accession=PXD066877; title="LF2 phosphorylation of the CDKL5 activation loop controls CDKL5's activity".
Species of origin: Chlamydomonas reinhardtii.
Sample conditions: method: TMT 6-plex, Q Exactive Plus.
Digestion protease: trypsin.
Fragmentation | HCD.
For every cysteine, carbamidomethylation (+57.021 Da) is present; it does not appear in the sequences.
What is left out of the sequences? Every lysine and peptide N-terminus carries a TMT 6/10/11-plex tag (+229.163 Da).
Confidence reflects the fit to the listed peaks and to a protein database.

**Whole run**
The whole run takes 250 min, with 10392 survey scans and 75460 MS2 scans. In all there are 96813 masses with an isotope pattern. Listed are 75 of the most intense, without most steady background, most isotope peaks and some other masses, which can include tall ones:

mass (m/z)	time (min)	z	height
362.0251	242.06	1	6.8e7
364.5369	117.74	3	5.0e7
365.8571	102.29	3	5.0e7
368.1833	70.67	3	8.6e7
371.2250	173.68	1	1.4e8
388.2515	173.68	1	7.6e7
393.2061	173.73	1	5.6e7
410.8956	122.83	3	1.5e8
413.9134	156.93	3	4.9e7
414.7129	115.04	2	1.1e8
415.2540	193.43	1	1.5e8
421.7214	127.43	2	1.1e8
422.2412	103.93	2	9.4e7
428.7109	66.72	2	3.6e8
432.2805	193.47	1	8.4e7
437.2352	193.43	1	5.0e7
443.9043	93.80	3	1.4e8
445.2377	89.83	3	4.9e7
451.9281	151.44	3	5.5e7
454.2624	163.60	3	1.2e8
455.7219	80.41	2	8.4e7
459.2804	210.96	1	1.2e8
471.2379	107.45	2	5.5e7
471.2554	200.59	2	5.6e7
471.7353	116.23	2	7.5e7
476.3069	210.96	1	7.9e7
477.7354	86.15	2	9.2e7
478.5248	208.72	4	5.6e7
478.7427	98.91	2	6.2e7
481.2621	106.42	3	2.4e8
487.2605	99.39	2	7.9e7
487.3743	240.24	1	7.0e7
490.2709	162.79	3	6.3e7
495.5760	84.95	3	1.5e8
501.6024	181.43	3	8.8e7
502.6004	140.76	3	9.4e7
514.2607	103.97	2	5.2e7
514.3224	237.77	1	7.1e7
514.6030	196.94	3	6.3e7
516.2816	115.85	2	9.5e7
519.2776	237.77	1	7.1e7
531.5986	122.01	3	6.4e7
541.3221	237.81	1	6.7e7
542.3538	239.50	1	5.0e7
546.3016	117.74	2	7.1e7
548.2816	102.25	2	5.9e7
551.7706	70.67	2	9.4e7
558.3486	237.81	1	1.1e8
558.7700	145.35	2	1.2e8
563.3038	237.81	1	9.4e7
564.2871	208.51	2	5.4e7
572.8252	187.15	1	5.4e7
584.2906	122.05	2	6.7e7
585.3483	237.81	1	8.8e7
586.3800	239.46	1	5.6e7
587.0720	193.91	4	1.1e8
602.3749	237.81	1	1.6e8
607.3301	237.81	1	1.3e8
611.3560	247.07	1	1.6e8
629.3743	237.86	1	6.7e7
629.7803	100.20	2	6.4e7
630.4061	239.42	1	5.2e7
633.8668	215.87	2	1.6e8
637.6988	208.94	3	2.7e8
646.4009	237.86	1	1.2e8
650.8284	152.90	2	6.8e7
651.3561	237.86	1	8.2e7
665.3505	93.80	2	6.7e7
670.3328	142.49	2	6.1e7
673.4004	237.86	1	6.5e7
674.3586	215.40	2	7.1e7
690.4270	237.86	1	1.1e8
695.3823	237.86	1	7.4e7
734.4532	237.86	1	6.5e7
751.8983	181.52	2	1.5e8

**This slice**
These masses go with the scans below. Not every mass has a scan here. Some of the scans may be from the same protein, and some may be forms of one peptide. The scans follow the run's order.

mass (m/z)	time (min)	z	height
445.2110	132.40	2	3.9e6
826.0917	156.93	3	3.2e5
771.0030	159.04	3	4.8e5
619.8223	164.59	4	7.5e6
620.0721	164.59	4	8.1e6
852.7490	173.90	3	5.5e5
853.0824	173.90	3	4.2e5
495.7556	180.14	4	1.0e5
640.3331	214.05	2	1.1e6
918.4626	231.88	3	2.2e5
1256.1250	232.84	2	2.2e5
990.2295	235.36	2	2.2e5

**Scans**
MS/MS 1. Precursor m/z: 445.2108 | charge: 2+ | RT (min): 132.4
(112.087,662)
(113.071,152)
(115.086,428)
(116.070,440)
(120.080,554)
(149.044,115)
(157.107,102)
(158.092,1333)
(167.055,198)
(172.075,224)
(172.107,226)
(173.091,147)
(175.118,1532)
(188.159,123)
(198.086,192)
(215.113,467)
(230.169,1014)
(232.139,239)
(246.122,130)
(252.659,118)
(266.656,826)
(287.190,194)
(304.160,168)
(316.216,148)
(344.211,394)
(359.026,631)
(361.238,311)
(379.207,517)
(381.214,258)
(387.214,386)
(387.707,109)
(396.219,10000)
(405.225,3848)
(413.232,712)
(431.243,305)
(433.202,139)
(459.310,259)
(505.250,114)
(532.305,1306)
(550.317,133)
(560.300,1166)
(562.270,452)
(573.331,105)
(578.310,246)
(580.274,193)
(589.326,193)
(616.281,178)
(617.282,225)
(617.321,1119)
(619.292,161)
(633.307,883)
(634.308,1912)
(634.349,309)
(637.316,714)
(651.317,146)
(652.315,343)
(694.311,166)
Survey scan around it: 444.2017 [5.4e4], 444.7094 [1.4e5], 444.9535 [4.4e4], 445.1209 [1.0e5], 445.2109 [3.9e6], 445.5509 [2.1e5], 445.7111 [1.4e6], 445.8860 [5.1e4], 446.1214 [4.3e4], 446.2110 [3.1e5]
Assigned peaks: none made
Assignment: unidentified

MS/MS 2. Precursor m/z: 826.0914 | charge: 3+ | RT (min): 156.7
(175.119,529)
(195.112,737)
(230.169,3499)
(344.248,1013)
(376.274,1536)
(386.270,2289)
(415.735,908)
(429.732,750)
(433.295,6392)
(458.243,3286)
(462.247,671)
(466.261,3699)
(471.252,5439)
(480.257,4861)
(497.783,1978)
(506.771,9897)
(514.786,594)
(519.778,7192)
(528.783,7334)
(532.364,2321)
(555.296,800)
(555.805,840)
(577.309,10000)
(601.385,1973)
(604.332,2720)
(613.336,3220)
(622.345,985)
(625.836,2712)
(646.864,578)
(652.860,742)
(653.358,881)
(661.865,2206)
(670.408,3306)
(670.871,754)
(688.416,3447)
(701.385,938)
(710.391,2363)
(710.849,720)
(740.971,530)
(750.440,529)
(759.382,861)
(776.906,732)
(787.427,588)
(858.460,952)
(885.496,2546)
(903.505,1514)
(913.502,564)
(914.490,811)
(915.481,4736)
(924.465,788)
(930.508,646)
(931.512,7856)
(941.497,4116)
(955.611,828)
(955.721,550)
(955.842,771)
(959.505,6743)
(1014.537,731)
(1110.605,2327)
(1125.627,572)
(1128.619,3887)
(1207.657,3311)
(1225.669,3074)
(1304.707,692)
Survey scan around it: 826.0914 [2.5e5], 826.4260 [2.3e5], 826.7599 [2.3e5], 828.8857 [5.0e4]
Assigned peaks: 376.274 -> y1 +K; 433.295 -> y2 +G; 532.364 -> y3 +V; 710.849 -> y11^2; 759.382 -> y12^2 +P; 386.270 -> b1 +R; 858.460 -> b7; 429.732 -> b7^2; 959.505 -> b8 +T; 480.257 -> b8^2; 528.783 -> b9^2 +P; 577.309 -> b10^2 +P; 625.836 -> b11^2 +P; 601.385 -> y4-H3PO4; 688.416 -> y5-H3PO4; 903.505 -> y7-H3PO4; 1128.619 -> y9-H3PO4; 1225.669 -> y10-H3PO4; 613.336 -> y10-H3PO4^2; 661.865 -> y11-H3PO4^2; 710.391 -> y12-H3PO4^2; 941.497 -> b8-H2O; 471.252 -> b8-H2O^2; 519.778 -> b9-H2O^2; 931.512 -> a8; 195.112 -> internal-PP; 230.169 -> tag ion
Assignment: RPSGSGSTPPPPQSQSS[Phospho]VGK
Confidence: 90%
Close rivals: RPSGSGSTPPPPQSQS[Phospho]SVGK (10%)
Protein: Importin subunit alpha (CHLRE_02g094350v5, A0A2K3E1G3)

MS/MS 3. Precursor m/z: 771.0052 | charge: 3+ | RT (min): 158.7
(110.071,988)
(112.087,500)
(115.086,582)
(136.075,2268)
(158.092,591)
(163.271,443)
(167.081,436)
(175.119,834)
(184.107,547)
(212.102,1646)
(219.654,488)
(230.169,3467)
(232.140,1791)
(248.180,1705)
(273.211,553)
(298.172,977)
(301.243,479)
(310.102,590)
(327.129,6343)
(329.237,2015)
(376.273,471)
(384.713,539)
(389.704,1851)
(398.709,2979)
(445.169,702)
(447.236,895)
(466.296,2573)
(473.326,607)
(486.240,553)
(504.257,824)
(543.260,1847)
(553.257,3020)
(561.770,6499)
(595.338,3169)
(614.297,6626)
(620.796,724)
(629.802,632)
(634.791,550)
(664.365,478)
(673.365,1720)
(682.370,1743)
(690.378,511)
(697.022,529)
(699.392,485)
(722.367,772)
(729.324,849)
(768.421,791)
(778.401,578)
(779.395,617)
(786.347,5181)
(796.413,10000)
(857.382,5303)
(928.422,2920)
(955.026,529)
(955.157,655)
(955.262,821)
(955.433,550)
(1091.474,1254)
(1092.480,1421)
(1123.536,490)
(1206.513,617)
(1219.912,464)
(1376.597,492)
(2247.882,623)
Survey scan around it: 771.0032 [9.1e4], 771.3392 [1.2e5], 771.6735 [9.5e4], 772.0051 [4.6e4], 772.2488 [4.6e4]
Assigned peaks: 175.119 -> y1 +R; 232.140 -> y2 +G; 329.237 -> b1 +V; 466.296 -> b2 +H; 595.338 -> b3 +E; 298.172 -> b3^2; 682.370 -> b4 +S; 796.413 -> b5 +N; 398.709 -> b5^2; 447.236 -> b6^2 +P; 504.257 -> b7^2 +N; 561.770 -> b8^2 +D; 158.092 -> y1-NH3; 486.240 -> y5-H3PO4; 543.260 -> y6-H3PO4; 614.297 -> y7-H3PO4; 729.324 -> y8-H3PO4; 786.347 -> y9-H3PO4; 857.382 -> y10-H3PO4; 928.422 -> y11-H3PO4; 1091.474 -> y12-H3PO4; 1206.513 -> y13-H3PO4; 664.365 -> b4-H2O; 778.401 -> b5-H2O; 389.704 -> b5-H2O^2; 553.257 -> b8-NH3^2; 634.791 -> b9-NH3^2; 301.243 -> a1; 768.421 -> a5; 184.107 -> internal-NP-CO; 212.102 -> internal-NP; 327.129 -> internal-PND; 110.071 -> imm. H; 112.087 -> imm. R-NH3; 136.075 -> imm. Y; 230.169 -> tag ion; 1092.480 -> y12-H3PO4 M+1
Assignment: VHESNPNDYAAGDAGNAS[Phospho]GR
Confidence: 99%
Protein: Bardet-biedl syndrome 1 protein (BBS1, A0ABF7PHF7)

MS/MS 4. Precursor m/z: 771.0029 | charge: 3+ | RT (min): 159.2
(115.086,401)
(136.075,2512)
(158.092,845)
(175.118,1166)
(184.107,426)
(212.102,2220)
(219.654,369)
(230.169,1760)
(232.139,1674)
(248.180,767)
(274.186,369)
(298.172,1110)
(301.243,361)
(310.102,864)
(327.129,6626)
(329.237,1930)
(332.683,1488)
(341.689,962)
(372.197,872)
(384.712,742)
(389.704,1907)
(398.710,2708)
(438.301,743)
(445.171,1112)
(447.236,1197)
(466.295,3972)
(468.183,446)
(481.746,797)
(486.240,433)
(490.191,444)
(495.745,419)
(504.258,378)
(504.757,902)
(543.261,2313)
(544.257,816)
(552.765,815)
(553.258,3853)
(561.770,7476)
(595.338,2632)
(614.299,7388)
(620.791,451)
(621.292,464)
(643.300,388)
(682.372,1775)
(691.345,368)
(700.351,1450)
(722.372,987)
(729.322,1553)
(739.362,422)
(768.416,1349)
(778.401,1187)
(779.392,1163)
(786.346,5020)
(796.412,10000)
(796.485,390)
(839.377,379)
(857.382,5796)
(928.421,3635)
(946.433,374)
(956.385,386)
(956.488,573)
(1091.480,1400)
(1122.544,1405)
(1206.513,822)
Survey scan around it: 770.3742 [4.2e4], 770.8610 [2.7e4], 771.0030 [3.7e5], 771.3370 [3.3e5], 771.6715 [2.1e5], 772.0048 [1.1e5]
The same precursor as scan 3. The peaks in common include scan 3's b4, b5, b5^2, b6^2, b7^2, b8^2, y1 and y2.
Assigned peaks: 175.118 -> y1 +R; 232.139 -> y2 +G; 329.237 -> b1 +V; 466.295 -> b2 +H; 595.338 -> b3 +E; 298.172 -> b3^2; 682.372 -> b4 +S; 341.689 -> b4^2; 796.412 -> b5 +N; 398.710 -> b5^2; 447.236 -> b6^2 +P; 504.258 -> b7^2 +N; 561.770 -> b8^2 +D; 643.300 -> b9^2 +Y; 158.092 -> y1-NH3; 372.197 -> y4-H3PO4; 486.240 -> y5-H3PO4; 543.261 -> y6-H3PO4; 614.299 -> y7-H3PO4; 729.322 -> y8-H3PO4; 786.346 -> y9-H3PO4; 857.382 -> y10-H3PO4; 928.421 -> y11-H3PO4; 1091.480 -> y12-H3PO4; 1206.513 -> y13-H3PO4; 332.683 -> b4-H2O^2; 778.401 -> b5-H2O; 779.392 -> b5-NH3; 389.704 -> b5-H2O^2; 495.745 -> b7-NH3^2; 552.765 -> b8-H2O^2; 553.258 -> b8-NH3^2; 301.243 -> a1; 438.301 -> a2; 768.416 -> a5; 184.107 -> internal-NP-CO; 212.102 -> internal-NP; 327.129 -> internal-PND; 468.183 -> internal-HESN; 490.191 -> internal-PNDY; 136.075 -> imm. Y; 230.169 -> tag ion
Assignment: VHESNPNDYAAGDAGNAS[Phospho]GR
Confidence: 99%
Protein: Bardet-biedl syndrome 1 protein (BBS1, A0ABF7PHF7)

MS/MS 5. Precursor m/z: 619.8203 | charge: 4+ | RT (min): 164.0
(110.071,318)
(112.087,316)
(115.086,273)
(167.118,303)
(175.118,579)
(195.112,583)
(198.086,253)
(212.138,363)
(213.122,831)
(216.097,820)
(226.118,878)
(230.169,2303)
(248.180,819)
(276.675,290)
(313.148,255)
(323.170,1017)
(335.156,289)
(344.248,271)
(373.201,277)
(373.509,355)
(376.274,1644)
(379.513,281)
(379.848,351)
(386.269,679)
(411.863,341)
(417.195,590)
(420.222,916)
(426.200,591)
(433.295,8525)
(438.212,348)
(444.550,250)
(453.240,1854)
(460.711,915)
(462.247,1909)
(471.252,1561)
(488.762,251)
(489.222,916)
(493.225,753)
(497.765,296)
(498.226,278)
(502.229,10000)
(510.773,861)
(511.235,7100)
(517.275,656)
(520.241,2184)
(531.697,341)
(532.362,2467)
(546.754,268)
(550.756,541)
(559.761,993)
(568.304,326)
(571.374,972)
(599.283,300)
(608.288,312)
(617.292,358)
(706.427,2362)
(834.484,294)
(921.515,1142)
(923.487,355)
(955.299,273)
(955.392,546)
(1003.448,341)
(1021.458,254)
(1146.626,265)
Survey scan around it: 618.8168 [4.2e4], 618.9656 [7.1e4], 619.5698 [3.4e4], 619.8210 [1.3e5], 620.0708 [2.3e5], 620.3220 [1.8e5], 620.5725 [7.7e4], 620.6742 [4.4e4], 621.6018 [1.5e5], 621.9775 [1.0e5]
The same neutral mass as scan 2, at another charge, but 7 min later. A modification may sit on another residue here, which would move the fragments between the two sites. Shared peaks include that scan's b1, y1, y2 and y3.
Assigned peaks: 376.274 -> y1 +K; 433.295 -> y2 +G; 532.362 -> y3 +V; 706.427 -> y5 +SS; 834.484 -> y6 +Q; 921.515 -> y7 +S; 1146.626 -> y9 +PQ; 386.269 -> b1 +R; 426.200 -> b6^2; 520.241 -> b8^2 +ST; 617.292 -> b10^2 +PP; 276.675 -> b3-H3PO4^2; 417.195 -> b6-H2O^2; 460.711 -> b7-H2O^2; 1021.458 -> b8-H2O; 471.252 -> b8-H3PO4^2; 511.235 -> b8-H2O^2; 559.761 -> b9-H2O^2; 568.304 -> b10-H3PO4^2; 608.288 -> b10-H2O^2; 167.118 -> internal-PP-CO; 195.112 -> internal-PP; 198.086 -> internal-QS-H2O; 216.097 -> internal-QS; 226.118 -> internal-PQ; 313.148 -> internal-PQS; 323.170 -> internal-PPQ; 420.222 -> internal-PPPQ; 517.275 -> internal-PPPPQ; 112.087 -> imm. R-NH3; 230.169 -> tag ion
Assignment: RPS[Phospho]GSGSTPPPPQSQSSVGK
Confidence: 65%
Close rivals: RPSGS[Phospho]GSTPPPPQSQSSVGK (20%); RPSGSGST[Phospho]PPPPQSQSSVGK (10%)
Protein: Importin subunit alpha (CHLRE_02g094350v5, A0A2K3E1G3)

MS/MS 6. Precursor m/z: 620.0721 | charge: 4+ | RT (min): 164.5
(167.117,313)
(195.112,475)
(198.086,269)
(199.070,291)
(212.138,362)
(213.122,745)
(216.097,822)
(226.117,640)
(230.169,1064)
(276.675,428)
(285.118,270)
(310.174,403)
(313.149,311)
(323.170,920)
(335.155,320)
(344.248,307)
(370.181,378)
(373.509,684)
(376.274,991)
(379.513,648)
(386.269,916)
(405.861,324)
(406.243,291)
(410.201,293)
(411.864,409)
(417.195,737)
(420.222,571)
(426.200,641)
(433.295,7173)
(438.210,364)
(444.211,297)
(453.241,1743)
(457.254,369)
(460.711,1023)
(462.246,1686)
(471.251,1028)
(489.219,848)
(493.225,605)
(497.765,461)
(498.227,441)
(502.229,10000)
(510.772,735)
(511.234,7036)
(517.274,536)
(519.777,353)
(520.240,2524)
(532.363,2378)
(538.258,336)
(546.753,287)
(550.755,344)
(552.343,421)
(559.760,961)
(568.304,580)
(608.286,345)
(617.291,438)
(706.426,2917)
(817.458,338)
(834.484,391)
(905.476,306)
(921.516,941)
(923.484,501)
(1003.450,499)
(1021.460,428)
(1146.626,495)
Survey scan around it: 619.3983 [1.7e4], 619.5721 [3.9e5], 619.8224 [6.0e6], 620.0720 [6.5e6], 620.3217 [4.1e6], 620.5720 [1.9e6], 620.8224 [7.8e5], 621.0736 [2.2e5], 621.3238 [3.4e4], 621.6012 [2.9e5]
Assigned peaks: 376.274 -> y1 +K; 433.295 -> y2 +G; 532.363 -> y3 +V; 706.426 -> y5 +SS; 834.484 -> y6 +Q; 921.516 -> y7 +S; 1146.626 -> y9 +PQ; 386.269 -> b1 +R; 426.200 -> b6^2; 520.240 -> b8^2 +ST; 617.291 -> b10^2 +PP; 817.458 -> y6-NH3; 552.343 -> b3-H3PO4; 276.675 -> b3-H3PO4^2; 417.195 -> b6-H2O^2; 460.711 -> b7-H2O^2; 1021.460 -> b8-H2O; 471.251 -> b8-H3PO4^2; 511.234 -> b8-H2O^2; 519.777 -> b9-H3PO4^2; 559.760 -> b9-H2O^2; 568.304 -> b10-H3PO4^2; 608.286 -> b10-H2O^2; 167.117 -> internal-PP-CO; 195.112 -> internal-PP; 198.086 -> internal-QS-H2O; 216.097 -> internal-QS; 226.117 -> internal-PQ; 313.149 -> internal-PQS; 323.170 -> internal-PPQ; 410.201 -> internal-PPQS; 420.222 -> internal-PPPQ; 517.274 -> internal-PPPPQ; 538.258 -> internal-PPQSQ; 230.169 -> tag ion
Assignment: RPS[Phospho]GSGSTPPPPQSQSSVGK with an M+1 precursor
Confidence: 85%
Close rivals: RPSGS[Phospho]GSTPPPPQSQSSVGK with an M+1 precursor (10%)
Protein: Importin subunit alpha (CHLRE_02g094350v5, A0A2K3E1G3)

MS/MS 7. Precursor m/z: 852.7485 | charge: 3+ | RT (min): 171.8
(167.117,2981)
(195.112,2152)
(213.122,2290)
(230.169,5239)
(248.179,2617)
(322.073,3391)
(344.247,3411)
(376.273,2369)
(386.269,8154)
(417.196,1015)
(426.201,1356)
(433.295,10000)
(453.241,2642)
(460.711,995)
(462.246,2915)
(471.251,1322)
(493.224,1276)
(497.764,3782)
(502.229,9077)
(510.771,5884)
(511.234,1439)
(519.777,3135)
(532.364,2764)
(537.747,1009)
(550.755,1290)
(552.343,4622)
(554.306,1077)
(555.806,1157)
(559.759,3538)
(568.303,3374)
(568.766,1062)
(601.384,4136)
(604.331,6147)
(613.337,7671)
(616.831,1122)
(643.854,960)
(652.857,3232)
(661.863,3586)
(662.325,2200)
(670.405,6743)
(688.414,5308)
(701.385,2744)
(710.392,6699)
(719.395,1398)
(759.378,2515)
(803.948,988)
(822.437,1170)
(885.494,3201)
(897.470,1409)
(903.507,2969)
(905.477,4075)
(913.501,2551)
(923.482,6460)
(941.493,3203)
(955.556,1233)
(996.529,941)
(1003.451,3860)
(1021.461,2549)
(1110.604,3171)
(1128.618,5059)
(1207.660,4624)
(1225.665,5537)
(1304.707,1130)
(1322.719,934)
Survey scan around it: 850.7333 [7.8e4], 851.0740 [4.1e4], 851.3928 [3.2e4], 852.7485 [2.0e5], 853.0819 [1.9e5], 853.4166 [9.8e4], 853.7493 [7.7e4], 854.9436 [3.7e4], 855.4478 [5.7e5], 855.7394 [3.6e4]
Assigned peaks: 376.273 -> y1 +K; 433.295 -> y2 +G; 532.364 -> y3 +V; 662.325 -> y10^2; 759.378 -> y12^2 +PP; 386.269 -> b1 +R; 426.201 -> b6^2; 568.766 -> b9^2 +STP; 601.384 -> y4-H3PO4; 688.414 -> y5-H3PO4; 903.507 -> y7-H3PO4; 1128.618 -> y9-H3PO4; 1225.665 -> y10-H3PO4; 613.337 -> y10-H3PO4^2; 1322.719 -> y11-H3PO4; 661.863 -> y11-H3PO4^2; 710.392 -> y12-H3PO4^2; 552.343 -> b3-H3PO4; 417.196 -> b6-H2O^2; 460.711 -> b7-H2O^2; 941.493 -> b8-H3PO4; 1021.461 -> b8-H2O; 471.251 -> b8-H3PO4^2; 511.234 -> b8-H2O^2; 519.777 -> b9-H3PO4^2; 559.759 -> b9-H2O^2; 568.303 -> b10-H3PO4^2; 616.831 -> b11-H3PO4^2; 167.117 -> internal-PP-CO; 195.112 -> internal-PP; 230.169 -> tag ion
Assignment: RPS[Phospho]GSGSTPPPPQSQSS[Phospho]VGK
Confidence: 40%
Close rivals: RPSGS[Phospho]GSTPPPPQSQSS[Phospho]VGK (35%); RPSGSGST[Phospho]PPPPQSQSS[Phospho]VGK (10%)
Protein: Importin subunit alpha (CHLRE_02g094350v5, A0A2K3E1G3)

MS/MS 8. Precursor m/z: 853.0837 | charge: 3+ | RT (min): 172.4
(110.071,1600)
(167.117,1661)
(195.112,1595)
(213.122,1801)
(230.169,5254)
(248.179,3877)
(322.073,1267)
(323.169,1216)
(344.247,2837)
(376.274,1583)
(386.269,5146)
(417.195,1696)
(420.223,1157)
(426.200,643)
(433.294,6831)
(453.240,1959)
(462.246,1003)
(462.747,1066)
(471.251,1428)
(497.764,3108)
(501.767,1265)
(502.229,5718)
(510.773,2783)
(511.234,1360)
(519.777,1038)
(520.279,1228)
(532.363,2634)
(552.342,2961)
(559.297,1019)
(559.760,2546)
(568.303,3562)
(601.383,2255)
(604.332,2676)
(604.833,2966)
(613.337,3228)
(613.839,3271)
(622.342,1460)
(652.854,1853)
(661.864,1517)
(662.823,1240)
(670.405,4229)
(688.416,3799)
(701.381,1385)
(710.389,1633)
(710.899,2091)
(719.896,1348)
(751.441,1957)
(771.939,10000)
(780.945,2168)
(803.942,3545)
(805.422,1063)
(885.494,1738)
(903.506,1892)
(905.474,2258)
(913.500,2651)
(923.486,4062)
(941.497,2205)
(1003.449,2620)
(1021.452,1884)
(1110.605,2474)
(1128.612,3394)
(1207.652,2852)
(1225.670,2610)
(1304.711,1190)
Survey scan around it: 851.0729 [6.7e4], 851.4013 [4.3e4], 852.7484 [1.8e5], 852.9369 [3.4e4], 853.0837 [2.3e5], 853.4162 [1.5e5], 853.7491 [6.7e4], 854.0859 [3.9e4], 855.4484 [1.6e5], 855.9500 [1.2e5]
Assigned peaks: 376.274 -> y1 +K; 433.294 -> y2 +G; 532.363 -> y3 +V; 386.269 -> b1 +R; 426.200 -> b6^2; 601.383 -> y4-H3PO4; 688.416 -> y5-H3PO4; 903.506 -> y7-H3PO4; 1128.612 -> y9-H3PO4; 1225.670 -> y10-H3PO4; 613.337 -> y10-H3PO4^2; 661.864 -> y11-H3PO4^2; 710.389 -> y12-H3PO4^2; 552.342 -> b3-H3PO4; 417.195 -> b6-H2O^2; 941.497 -> b8-H3PO4; 1021.452 -> b8-H2O; 471.251 -> b8-H3PO4^2; 511.234 -> b8-H2O^2; 519.777 -> b9-H3PO4^2; 559.760 -> b9-H2O^2; 568.303 -> b10-H3PO4^2; 323.169 -> internal-PPQ; 420.223 -> internal-PPPQ; 230.169 -> tag ion; 520.279 -> b9-H3PO4^2 M+1; 613.839 -> y10-H3PO4^2 M+1
Assignment: RPS[Phospho]GSGSTPPPPQSQSS[Phospho]VGK with an M+1 precursor
Confidence: 40%
Close rivals: RPSGS[Phospho]GSTPPPPQSQSS[Phospho]VGK with an M+1 precursor (30%); RPSGSGST[Phospho]PPPPQSQSS[Phospho]VGK with an M+1 precursor (15%)
Protein: Importin subunit alpha (CHLRE_02g094350v5, A0A2K3E1G3)

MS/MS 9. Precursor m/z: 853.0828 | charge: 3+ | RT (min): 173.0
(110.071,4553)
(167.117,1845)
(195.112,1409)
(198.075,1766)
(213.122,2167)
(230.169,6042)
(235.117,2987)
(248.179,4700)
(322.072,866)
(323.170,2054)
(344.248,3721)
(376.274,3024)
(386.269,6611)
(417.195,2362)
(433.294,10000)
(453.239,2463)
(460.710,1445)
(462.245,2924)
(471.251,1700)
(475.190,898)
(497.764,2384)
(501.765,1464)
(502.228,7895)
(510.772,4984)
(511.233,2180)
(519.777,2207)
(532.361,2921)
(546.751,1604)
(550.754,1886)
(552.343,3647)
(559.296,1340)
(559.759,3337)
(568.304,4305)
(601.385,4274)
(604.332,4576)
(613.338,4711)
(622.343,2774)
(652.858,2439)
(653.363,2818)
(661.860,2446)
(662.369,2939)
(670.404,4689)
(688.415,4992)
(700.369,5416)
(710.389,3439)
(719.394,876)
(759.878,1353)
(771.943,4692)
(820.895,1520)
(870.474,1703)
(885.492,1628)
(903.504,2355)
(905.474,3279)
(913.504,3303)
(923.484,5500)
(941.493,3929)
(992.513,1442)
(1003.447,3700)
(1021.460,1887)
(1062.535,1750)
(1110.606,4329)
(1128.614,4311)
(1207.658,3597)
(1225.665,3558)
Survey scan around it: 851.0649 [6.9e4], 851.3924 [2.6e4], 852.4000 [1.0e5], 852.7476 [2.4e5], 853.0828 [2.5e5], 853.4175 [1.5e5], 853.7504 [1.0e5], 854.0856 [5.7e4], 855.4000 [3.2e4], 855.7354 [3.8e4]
Assigned peaks: 376.274 -> y1 +K; 433.294 -> y2 +G; 532.361 -> y3 +V; 386.269 -> b1 +R; 601.385 -> y4-H3PO4; 688.415 -> y5-H3PO4; 903.504 -> y7-H3PO4; 1128.614 -> y9-H3PO4; 1225.665 -> y10-H3PO4; 613.338 -> y10-H3PO4^2; 661.860 -> y11-H3PO4^2; 710.389 -> y12-H3PO4^2; 552.343 -> b3-H2O; 941.493 -> b8-H3PO4; 1021.460 -> b8-H2O; 471.251 -> b8-H3PO4^2; 511.233 -> b8-H2O^2; 519.777 -> b9-H3PO4^2; 559.759 -> b9-H2O^2; 568.304 -> b10-H3PO4^2; 323.170 -> internal-PPQ; 230.169 -> tag ion
Assignment: RPSGSGST[Phospho]PPPPQSQSS[Phospho]VGK with an M+1 precursor
Confidence: 55%
Close rivals: RPSGSGS[Phospho]TPPPPQSQSS[Phospho]VGK with an M+1 precursor (15%); RPSGS[Phospho]GSTPPPPQSQSS[Phospho]VGK with an M+1 precursor (10%); RPS[Phospho]GSGSTPPPPQSQSS[Phospho]VGK with an M+1 precursor (10%)
Protein: Importin subunit alpha (CHLRE_02g094350v5, A0A2K3E1G3)

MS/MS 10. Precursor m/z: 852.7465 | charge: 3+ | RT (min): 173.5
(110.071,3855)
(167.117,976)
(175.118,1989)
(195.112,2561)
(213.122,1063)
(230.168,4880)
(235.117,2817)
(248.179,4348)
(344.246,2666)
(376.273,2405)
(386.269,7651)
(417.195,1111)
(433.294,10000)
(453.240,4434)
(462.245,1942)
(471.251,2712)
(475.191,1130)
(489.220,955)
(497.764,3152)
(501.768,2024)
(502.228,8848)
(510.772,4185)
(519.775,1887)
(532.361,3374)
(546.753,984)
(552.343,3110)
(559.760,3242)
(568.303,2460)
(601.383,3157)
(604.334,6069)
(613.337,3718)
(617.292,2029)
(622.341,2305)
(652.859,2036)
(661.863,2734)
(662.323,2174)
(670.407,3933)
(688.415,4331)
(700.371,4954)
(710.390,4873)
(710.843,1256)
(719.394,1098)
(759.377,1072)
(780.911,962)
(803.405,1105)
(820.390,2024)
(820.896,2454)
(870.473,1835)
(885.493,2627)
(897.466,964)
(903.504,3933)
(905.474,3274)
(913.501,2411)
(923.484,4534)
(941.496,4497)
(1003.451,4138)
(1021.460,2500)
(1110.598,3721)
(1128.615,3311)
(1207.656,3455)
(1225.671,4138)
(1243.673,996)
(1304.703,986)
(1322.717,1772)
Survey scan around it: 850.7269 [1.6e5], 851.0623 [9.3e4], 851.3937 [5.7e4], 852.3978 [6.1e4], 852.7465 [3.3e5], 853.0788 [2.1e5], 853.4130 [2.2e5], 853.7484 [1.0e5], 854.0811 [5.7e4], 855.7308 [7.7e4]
Assigned peaks: 376.273 -> y1 +K; 433.294 -> y2 +G; 532.361 -> y3 +V; 662.323 -> y10^2; 759.377 -> y12^2 +PP; 386.269 -> b1 +R; 617.292 -> b10^2; 601.383 -> y4-H3PO4; 688.415 -> y5-H3PO4; 903.504 -> y7-H3PO4; 1128.615 -> y9-H3PO4; 1225.671 -> y10-H3PO4; 613.337 -> y10-H3PO4^2; 1322.717 -> y11-H3PO4; 661.863 -> y11-H3PO4^2; 710.390 -> y12-H3PO4^2; 552.343 -> b3-H2O; 941.496 -> b8-H3PO4; 1021.460 -> b8-H2O; 471.251 -> b8-H3PO4^2; 519.775 -> b9-H3PO4^2; 559.760 -> b9-H2O^2; 568.303 -> b10-H3PO4^2; 167.117 -> internal-PP-CO; 195.112 -> internal-PP; 230.168 -> tag ion
Assignment: RPSGSGST[Phospho]PPPPQSQSS[Phospho]VGK
Confidence: 40%
Close rivals: RPS[Phospho]GSGSTPPPPQSQSS[Phospho]VGK (20%); RPSGS[Phospho]GSTPPPPQSQSS[Phospho]VGK (20%); RPSGSGS[Phospho]TPPPPQSQSS[Phospho]VGK (15%)
Protein: Importin subunit alpha (CHLRE_02g094350v5, A0A2K3E1G3)

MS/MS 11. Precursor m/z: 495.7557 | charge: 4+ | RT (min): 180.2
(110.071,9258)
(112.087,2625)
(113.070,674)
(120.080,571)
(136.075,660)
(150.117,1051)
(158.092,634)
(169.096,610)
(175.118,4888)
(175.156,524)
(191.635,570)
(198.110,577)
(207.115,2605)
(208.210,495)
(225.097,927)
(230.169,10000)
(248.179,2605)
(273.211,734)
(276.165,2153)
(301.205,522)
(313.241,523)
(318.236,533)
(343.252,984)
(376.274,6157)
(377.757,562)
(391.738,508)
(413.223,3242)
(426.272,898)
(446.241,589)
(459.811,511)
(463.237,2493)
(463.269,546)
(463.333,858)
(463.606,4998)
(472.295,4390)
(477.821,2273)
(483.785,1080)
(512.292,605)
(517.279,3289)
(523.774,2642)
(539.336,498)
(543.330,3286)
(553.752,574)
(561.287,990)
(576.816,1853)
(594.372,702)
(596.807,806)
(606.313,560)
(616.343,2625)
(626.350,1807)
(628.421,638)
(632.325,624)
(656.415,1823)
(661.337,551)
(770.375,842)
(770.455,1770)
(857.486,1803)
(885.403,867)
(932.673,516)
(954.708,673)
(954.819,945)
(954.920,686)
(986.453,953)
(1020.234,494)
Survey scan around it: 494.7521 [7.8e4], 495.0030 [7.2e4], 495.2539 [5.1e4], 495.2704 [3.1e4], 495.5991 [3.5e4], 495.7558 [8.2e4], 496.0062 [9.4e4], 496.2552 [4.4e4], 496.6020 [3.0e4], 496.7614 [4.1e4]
Assigned peaks: 175.118 -> y1 +R; 276.165 -> y2 +T; 413.223 -> y3 +H; 207.115 -> y3^2; 512.292 -> y4 +V; 770.375 -> y6 +EE; 885.403 -> y7 +D; 986.453 -> y8 +T; 343.252 -> b1 +I; 472.295 -> b2 +E; 543.330 -> b3 +A; 656.415 -> b4 +L; 770.455 -> b5 +N; 857.486 -> b6 +S; 158.092 -> y1-NH3; 198.110 -> y3-H2O^2; 596.807 -> b9-H2O^2; 628.421 -> a4; 110.071 -> imm. H; 112.087 -> imm. R-NH3; 230.169 -> tag ion
Assignment: IEALNSHTDEEVHTR
Confidence: 99%
Protein: Importin subunit alpha (CHLRE_02g094350v5, A0A2K3E1G3)

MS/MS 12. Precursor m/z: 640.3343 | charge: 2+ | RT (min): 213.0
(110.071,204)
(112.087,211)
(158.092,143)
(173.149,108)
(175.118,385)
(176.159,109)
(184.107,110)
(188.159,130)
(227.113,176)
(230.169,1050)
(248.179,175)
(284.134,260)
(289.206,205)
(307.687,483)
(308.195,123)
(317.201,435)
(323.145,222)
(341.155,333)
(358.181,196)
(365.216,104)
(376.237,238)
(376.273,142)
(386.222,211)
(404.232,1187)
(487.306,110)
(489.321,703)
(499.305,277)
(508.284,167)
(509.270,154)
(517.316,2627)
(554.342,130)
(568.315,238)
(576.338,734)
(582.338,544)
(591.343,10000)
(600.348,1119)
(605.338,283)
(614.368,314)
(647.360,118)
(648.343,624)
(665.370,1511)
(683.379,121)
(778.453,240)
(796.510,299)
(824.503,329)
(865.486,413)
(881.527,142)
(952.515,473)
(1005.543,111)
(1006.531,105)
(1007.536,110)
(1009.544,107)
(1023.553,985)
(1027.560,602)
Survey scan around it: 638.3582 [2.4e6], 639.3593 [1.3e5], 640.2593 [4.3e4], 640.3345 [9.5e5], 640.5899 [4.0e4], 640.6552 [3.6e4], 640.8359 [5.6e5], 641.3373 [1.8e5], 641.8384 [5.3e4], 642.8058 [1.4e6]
Assigned peaks: 175.118 -> y1 +R; 317.201 -> b1 +S; 404.232 -> b2 +S; 517.316 -> b3 +L; 614.368 -> b4 +P; 824.503 -> b6 +PI; 881.527 -> b7 +G; 158.092 -> y1-NH3; 358.181 -> y4-H3PO4; 568.315 -> y6-H3PO4; 665.370 -> y7-H3PO4; 778.453 -> y8-H3PO4; 865.486 -> y9-H3PO4; 386.222 -> b2-H2O; 499.305 -> b3-H2O; 289.206 -> a1; 376.237 -> a2; 489.321 -> a3; 796.510 -> a6; 591.343 -> p-H3PO4^2; 308.195 -> internal-LPP; 365.216 -> internal-PPIG; 112.087 -> imm. R-NH3; 230.169 -> tag ion
Assignment: SSLPPIGGS[Phospho]R
Confidence: 99%
Protein: Importin subunit alpha (CHLRE_02g094350v5, A0A2K3E1G3)

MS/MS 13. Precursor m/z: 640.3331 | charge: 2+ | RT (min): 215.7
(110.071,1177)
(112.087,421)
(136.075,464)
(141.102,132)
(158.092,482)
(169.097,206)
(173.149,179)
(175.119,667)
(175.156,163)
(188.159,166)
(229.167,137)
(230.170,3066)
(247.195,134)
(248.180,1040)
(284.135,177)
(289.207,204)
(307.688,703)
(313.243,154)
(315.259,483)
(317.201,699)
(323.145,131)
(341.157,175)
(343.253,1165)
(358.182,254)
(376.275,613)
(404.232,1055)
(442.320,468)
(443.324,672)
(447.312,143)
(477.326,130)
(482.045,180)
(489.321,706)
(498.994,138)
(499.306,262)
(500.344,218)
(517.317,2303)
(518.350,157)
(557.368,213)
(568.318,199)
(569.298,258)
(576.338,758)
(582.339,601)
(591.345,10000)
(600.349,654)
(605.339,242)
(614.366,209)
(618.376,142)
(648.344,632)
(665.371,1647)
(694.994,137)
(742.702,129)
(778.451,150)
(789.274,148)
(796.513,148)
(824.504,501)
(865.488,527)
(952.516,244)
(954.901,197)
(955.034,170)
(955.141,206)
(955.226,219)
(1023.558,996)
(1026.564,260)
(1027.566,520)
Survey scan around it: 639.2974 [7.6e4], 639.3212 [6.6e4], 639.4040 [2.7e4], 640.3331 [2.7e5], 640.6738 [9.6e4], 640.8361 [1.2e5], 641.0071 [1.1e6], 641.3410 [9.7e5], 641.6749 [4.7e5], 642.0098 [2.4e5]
Same precursor as scan 12, but 3 min later. Recurring here: that scan's b1, b2, b3, b4, b6 and y1.
Assigned peaks: 175.119 -> y1 +R; 317.201 -> b1 +S; 404.232 -> b2 +S; 517.317 -> b3 +L; 614.366 -> b4 +P; 824.504 -> b6 +PI; 158.092 -> y1-NH3; 358.182 -> y4-H3PO4; 568.318 -> y6-H3PO4; 665.371 -> y7-H3PO4; 778.451 -> y8-H3PO4; 865.488 -> y9-H3PO4; 499.306 -> b3-H2O; 289.207 -> a1; 489.321 -> a3; 796.513 -> a6; 591.345 -> p-H3PO4^2; 112.087 -> imm. R-NH3; 230.170 -> tag ion
Assignment: SSLPPIGGS[Phospho]R
Confidence: 99%
Protein: Importin subunit alpha (CHLRE_02g094350v5, A0A2K3E1G3)

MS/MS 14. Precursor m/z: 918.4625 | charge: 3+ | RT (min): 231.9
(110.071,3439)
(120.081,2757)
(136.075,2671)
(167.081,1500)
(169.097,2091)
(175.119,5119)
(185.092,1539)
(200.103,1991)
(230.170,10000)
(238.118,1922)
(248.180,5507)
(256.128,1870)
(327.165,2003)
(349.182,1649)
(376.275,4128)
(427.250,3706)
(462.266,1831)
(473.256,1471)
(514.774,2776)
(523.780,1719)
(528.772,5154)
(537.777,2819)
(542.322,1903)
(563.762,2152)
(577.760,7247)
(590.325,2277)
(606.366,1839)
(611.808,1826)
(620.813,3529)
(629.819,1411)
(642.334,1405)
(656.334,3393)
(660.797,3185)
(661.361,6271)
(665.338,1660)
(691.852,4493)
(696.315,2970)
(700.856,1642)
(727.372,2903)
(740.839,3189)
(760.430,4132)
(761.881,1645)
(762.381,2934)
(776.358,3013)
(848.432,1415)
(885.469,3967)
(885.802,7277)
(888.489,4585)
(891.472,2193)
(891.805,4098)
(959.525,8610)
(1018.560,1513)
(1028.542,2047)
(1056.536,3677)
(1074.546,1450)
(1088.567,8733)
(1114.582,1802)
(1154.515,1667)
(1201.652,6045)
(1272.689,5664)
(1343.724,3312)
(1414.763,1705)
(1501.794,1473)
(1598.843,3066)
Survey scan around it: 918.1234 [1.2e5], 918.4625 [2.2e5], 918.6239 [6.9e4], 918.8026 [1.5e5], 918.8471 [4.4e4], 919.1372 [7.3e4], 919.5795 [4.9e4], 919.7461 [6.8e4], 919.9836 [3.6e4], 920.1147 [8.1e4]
Assigned peaks: 175.119 -> y1 +R; 349.182 -> y3 +SS; 462.266 -> y4 +L; 590.325 -> y5 +Q; 661.361 -> y6 +A; 760.430 -> y7 +V; 888.489 -> y8 +Q; 959.525 -> y9 +A; 1088.567 -> y10 +E; 1201.652 -> y11 +L; 1272.689 -> y12 +A; 1343.724 -> y13 +A; 1414.763 -> y14 +A; 1501.794 -> y15 +S; 1598.843 -> y16 +P; 1154.515 -> b9; 577.760 -> b9^2; 740.839 -> b13^2; 776.358 -> b14^2 +A; 542.322 -> b3-H3PO4; 1056.536 -> b9-H3PO4; 528.772 -> b9-H3PO4^2; 620.813 -> b11-H3PO4^2; 660.797 -> b11-H2O^2; 656.334 -> b12-H3PO4^2; 696.315 -> b12-H2O^2; 691.852 -> b13-H3PO4^2; 727.372 -> b14-H3PO4^2; 848.432 -> b16-H3PO4^2; 885.469 -> p-H3PO4^3; 167.081 -> internal-PS-H2O; 185.092 -> internal-PS; 200.103 -> internal-AQ; 238.118 -> internal-PSA-H2O; 256.128 -> internal-PSA; 327.165 -> internal-PSAA; 230.170 -> tag ion; 885.802 -> p-H3PO4^3 M+1
Assignment: SRS[Phospho]QSGGGQPSAAALEAQVAQLSSR with an M+1 precursor
Confidence: 40%
Close rivals: S[Phospho]RSQSGGGQPSAAALEAQVAQLSSR with an M+1 precursor (35%); SRSQS[Phospho]GGGQPSAAALEAQVAQLSSR with an M+1 precursor (25%)
Protein: Importin subunit alpha (CHLRE_02g094350v5, A0A2K3E1G3)

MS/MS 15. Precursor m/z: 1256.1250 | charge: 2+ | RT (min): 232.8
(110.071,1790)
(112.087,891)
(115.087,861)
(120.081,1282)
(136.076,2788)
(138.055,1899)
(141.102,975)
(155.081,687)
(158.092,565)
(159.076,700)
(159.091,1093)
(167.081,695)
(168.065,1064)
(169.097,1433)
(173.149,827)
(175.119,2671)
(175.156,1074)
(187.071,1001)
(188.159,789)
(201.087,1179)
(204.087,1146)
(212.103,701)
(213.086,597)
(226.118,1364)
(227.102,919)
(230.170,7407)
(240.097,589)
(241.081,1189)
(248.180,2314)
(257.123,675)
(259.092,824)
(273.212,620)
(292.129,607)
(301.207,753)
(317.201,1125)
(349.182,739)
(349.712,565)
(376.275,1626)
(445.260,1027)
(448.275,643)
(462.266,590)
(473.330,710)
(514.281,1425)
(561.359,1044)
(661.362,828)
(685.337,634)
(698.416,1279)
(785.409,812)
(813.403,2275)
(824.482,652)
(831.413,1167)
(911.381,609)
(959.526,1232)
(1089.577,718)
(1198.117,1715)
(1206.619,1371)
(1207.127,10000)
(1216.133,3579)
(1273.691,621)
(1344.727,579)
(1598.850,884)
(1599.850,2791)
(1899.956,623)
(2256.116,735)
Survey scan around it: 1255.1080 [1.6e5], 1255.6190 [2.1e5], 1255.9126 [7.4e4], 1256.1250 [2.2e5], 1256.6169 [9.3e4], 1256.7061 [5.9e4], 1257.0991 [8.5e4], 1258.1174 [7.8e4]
Assigned peaks: 175.119 -> y1 +R; 349.182 -> y3 +SS; 462.266 -> y4 +L; 661.362 -> y6 +AQ; 959.526 -> y9 +AQV; 1598.850 -> y16; 317.201 -> b1 +S; 445.260 -> b2 +Q; 911.381 -> b7; 158.092 -> y1-NH3; 514.281 -> b3-H3PO4; 813.403 -> b7-H3PO4; 112.087 -> imm. R-NH3; 230.170 -> tag ion; 1599.850 -> y16 M+1
Assignment: SQS[Phospho]GGGQPSAAALEAQVAQLSSR with an M+2 precursor
Confidence: 90%
Protein: Importin subunit alpha (CHLRE_02g094350v5, A0A2K3E1G3)

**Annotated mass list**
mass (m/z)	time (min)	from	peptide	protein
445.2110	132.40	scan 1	unassigned	-
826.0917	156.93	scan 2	RPSGSGSTPPPPQSQSS[Phospho]VGK (site uncertain)	Importin subunit alpha (A0A2K3E1G3)
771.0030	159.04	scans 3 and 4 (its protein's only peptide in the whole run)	VHESNPNDYAAGDAGNAS[Phospho]GR	BBS1 (rests on one peptide)
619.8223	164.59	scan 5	RPS[Phospho]GSGSTPPPPQSQSSVGK (site uncertain)	Importin subunit alpha (A0A2K3E1G3)
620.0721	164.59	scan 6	RPS[Phospho]GSGSTPPPPQSQSSVGK with an M+1 precursor (site uncertain)	Importin subunit alpha (A0A2K3E1G3)
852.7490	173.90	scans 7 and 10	RPSGSGST[Phospho]PPPPQSQSS[Phospho]VGK (site uncertain)	Importin subunit alpha (A0A2K3E1G3)
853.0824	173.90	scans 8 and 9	RPSGSGST[Phospho]PPPPQSQSS[Phospho]VGK with an M+1 precursor (site uncertain)	Importin subunit alpha (A0A2K3E1G3)
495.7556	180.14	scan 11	IEALNSHTDEEVHTR	Importin subunit alpha (A0A2K3E1G3)
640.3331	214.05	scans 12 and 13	SSLPPIGGS[Phospho]R	Importin subunit alpha (A0A2K3E1G3)
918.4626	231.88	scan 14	SRS[Phospho]QSGGGQPSAAALEAQVAQLSSR with an M+1 precursor (site uncertain)	Importin subunit alpha (A0A2K3E1G3)
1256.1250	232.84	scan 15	SQS[Phospho]GGGQPSAAALEAQVAQLSSR with an M+2 precursor	Importin subunit alpha (A0A2K3E1G3)
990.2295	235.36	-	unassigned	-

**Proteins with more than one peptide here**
- Scans 2, 5, 6, 7, 8, 9, 10, 11, 12, 13, 14 and 15: 5 peptides of Importin subunit alpha (CHLRE_02g094350v5, A0A2K3E1G3). These scans cover residues 134-153, 164-173, 218-242 and 694-708 of its 721 residues.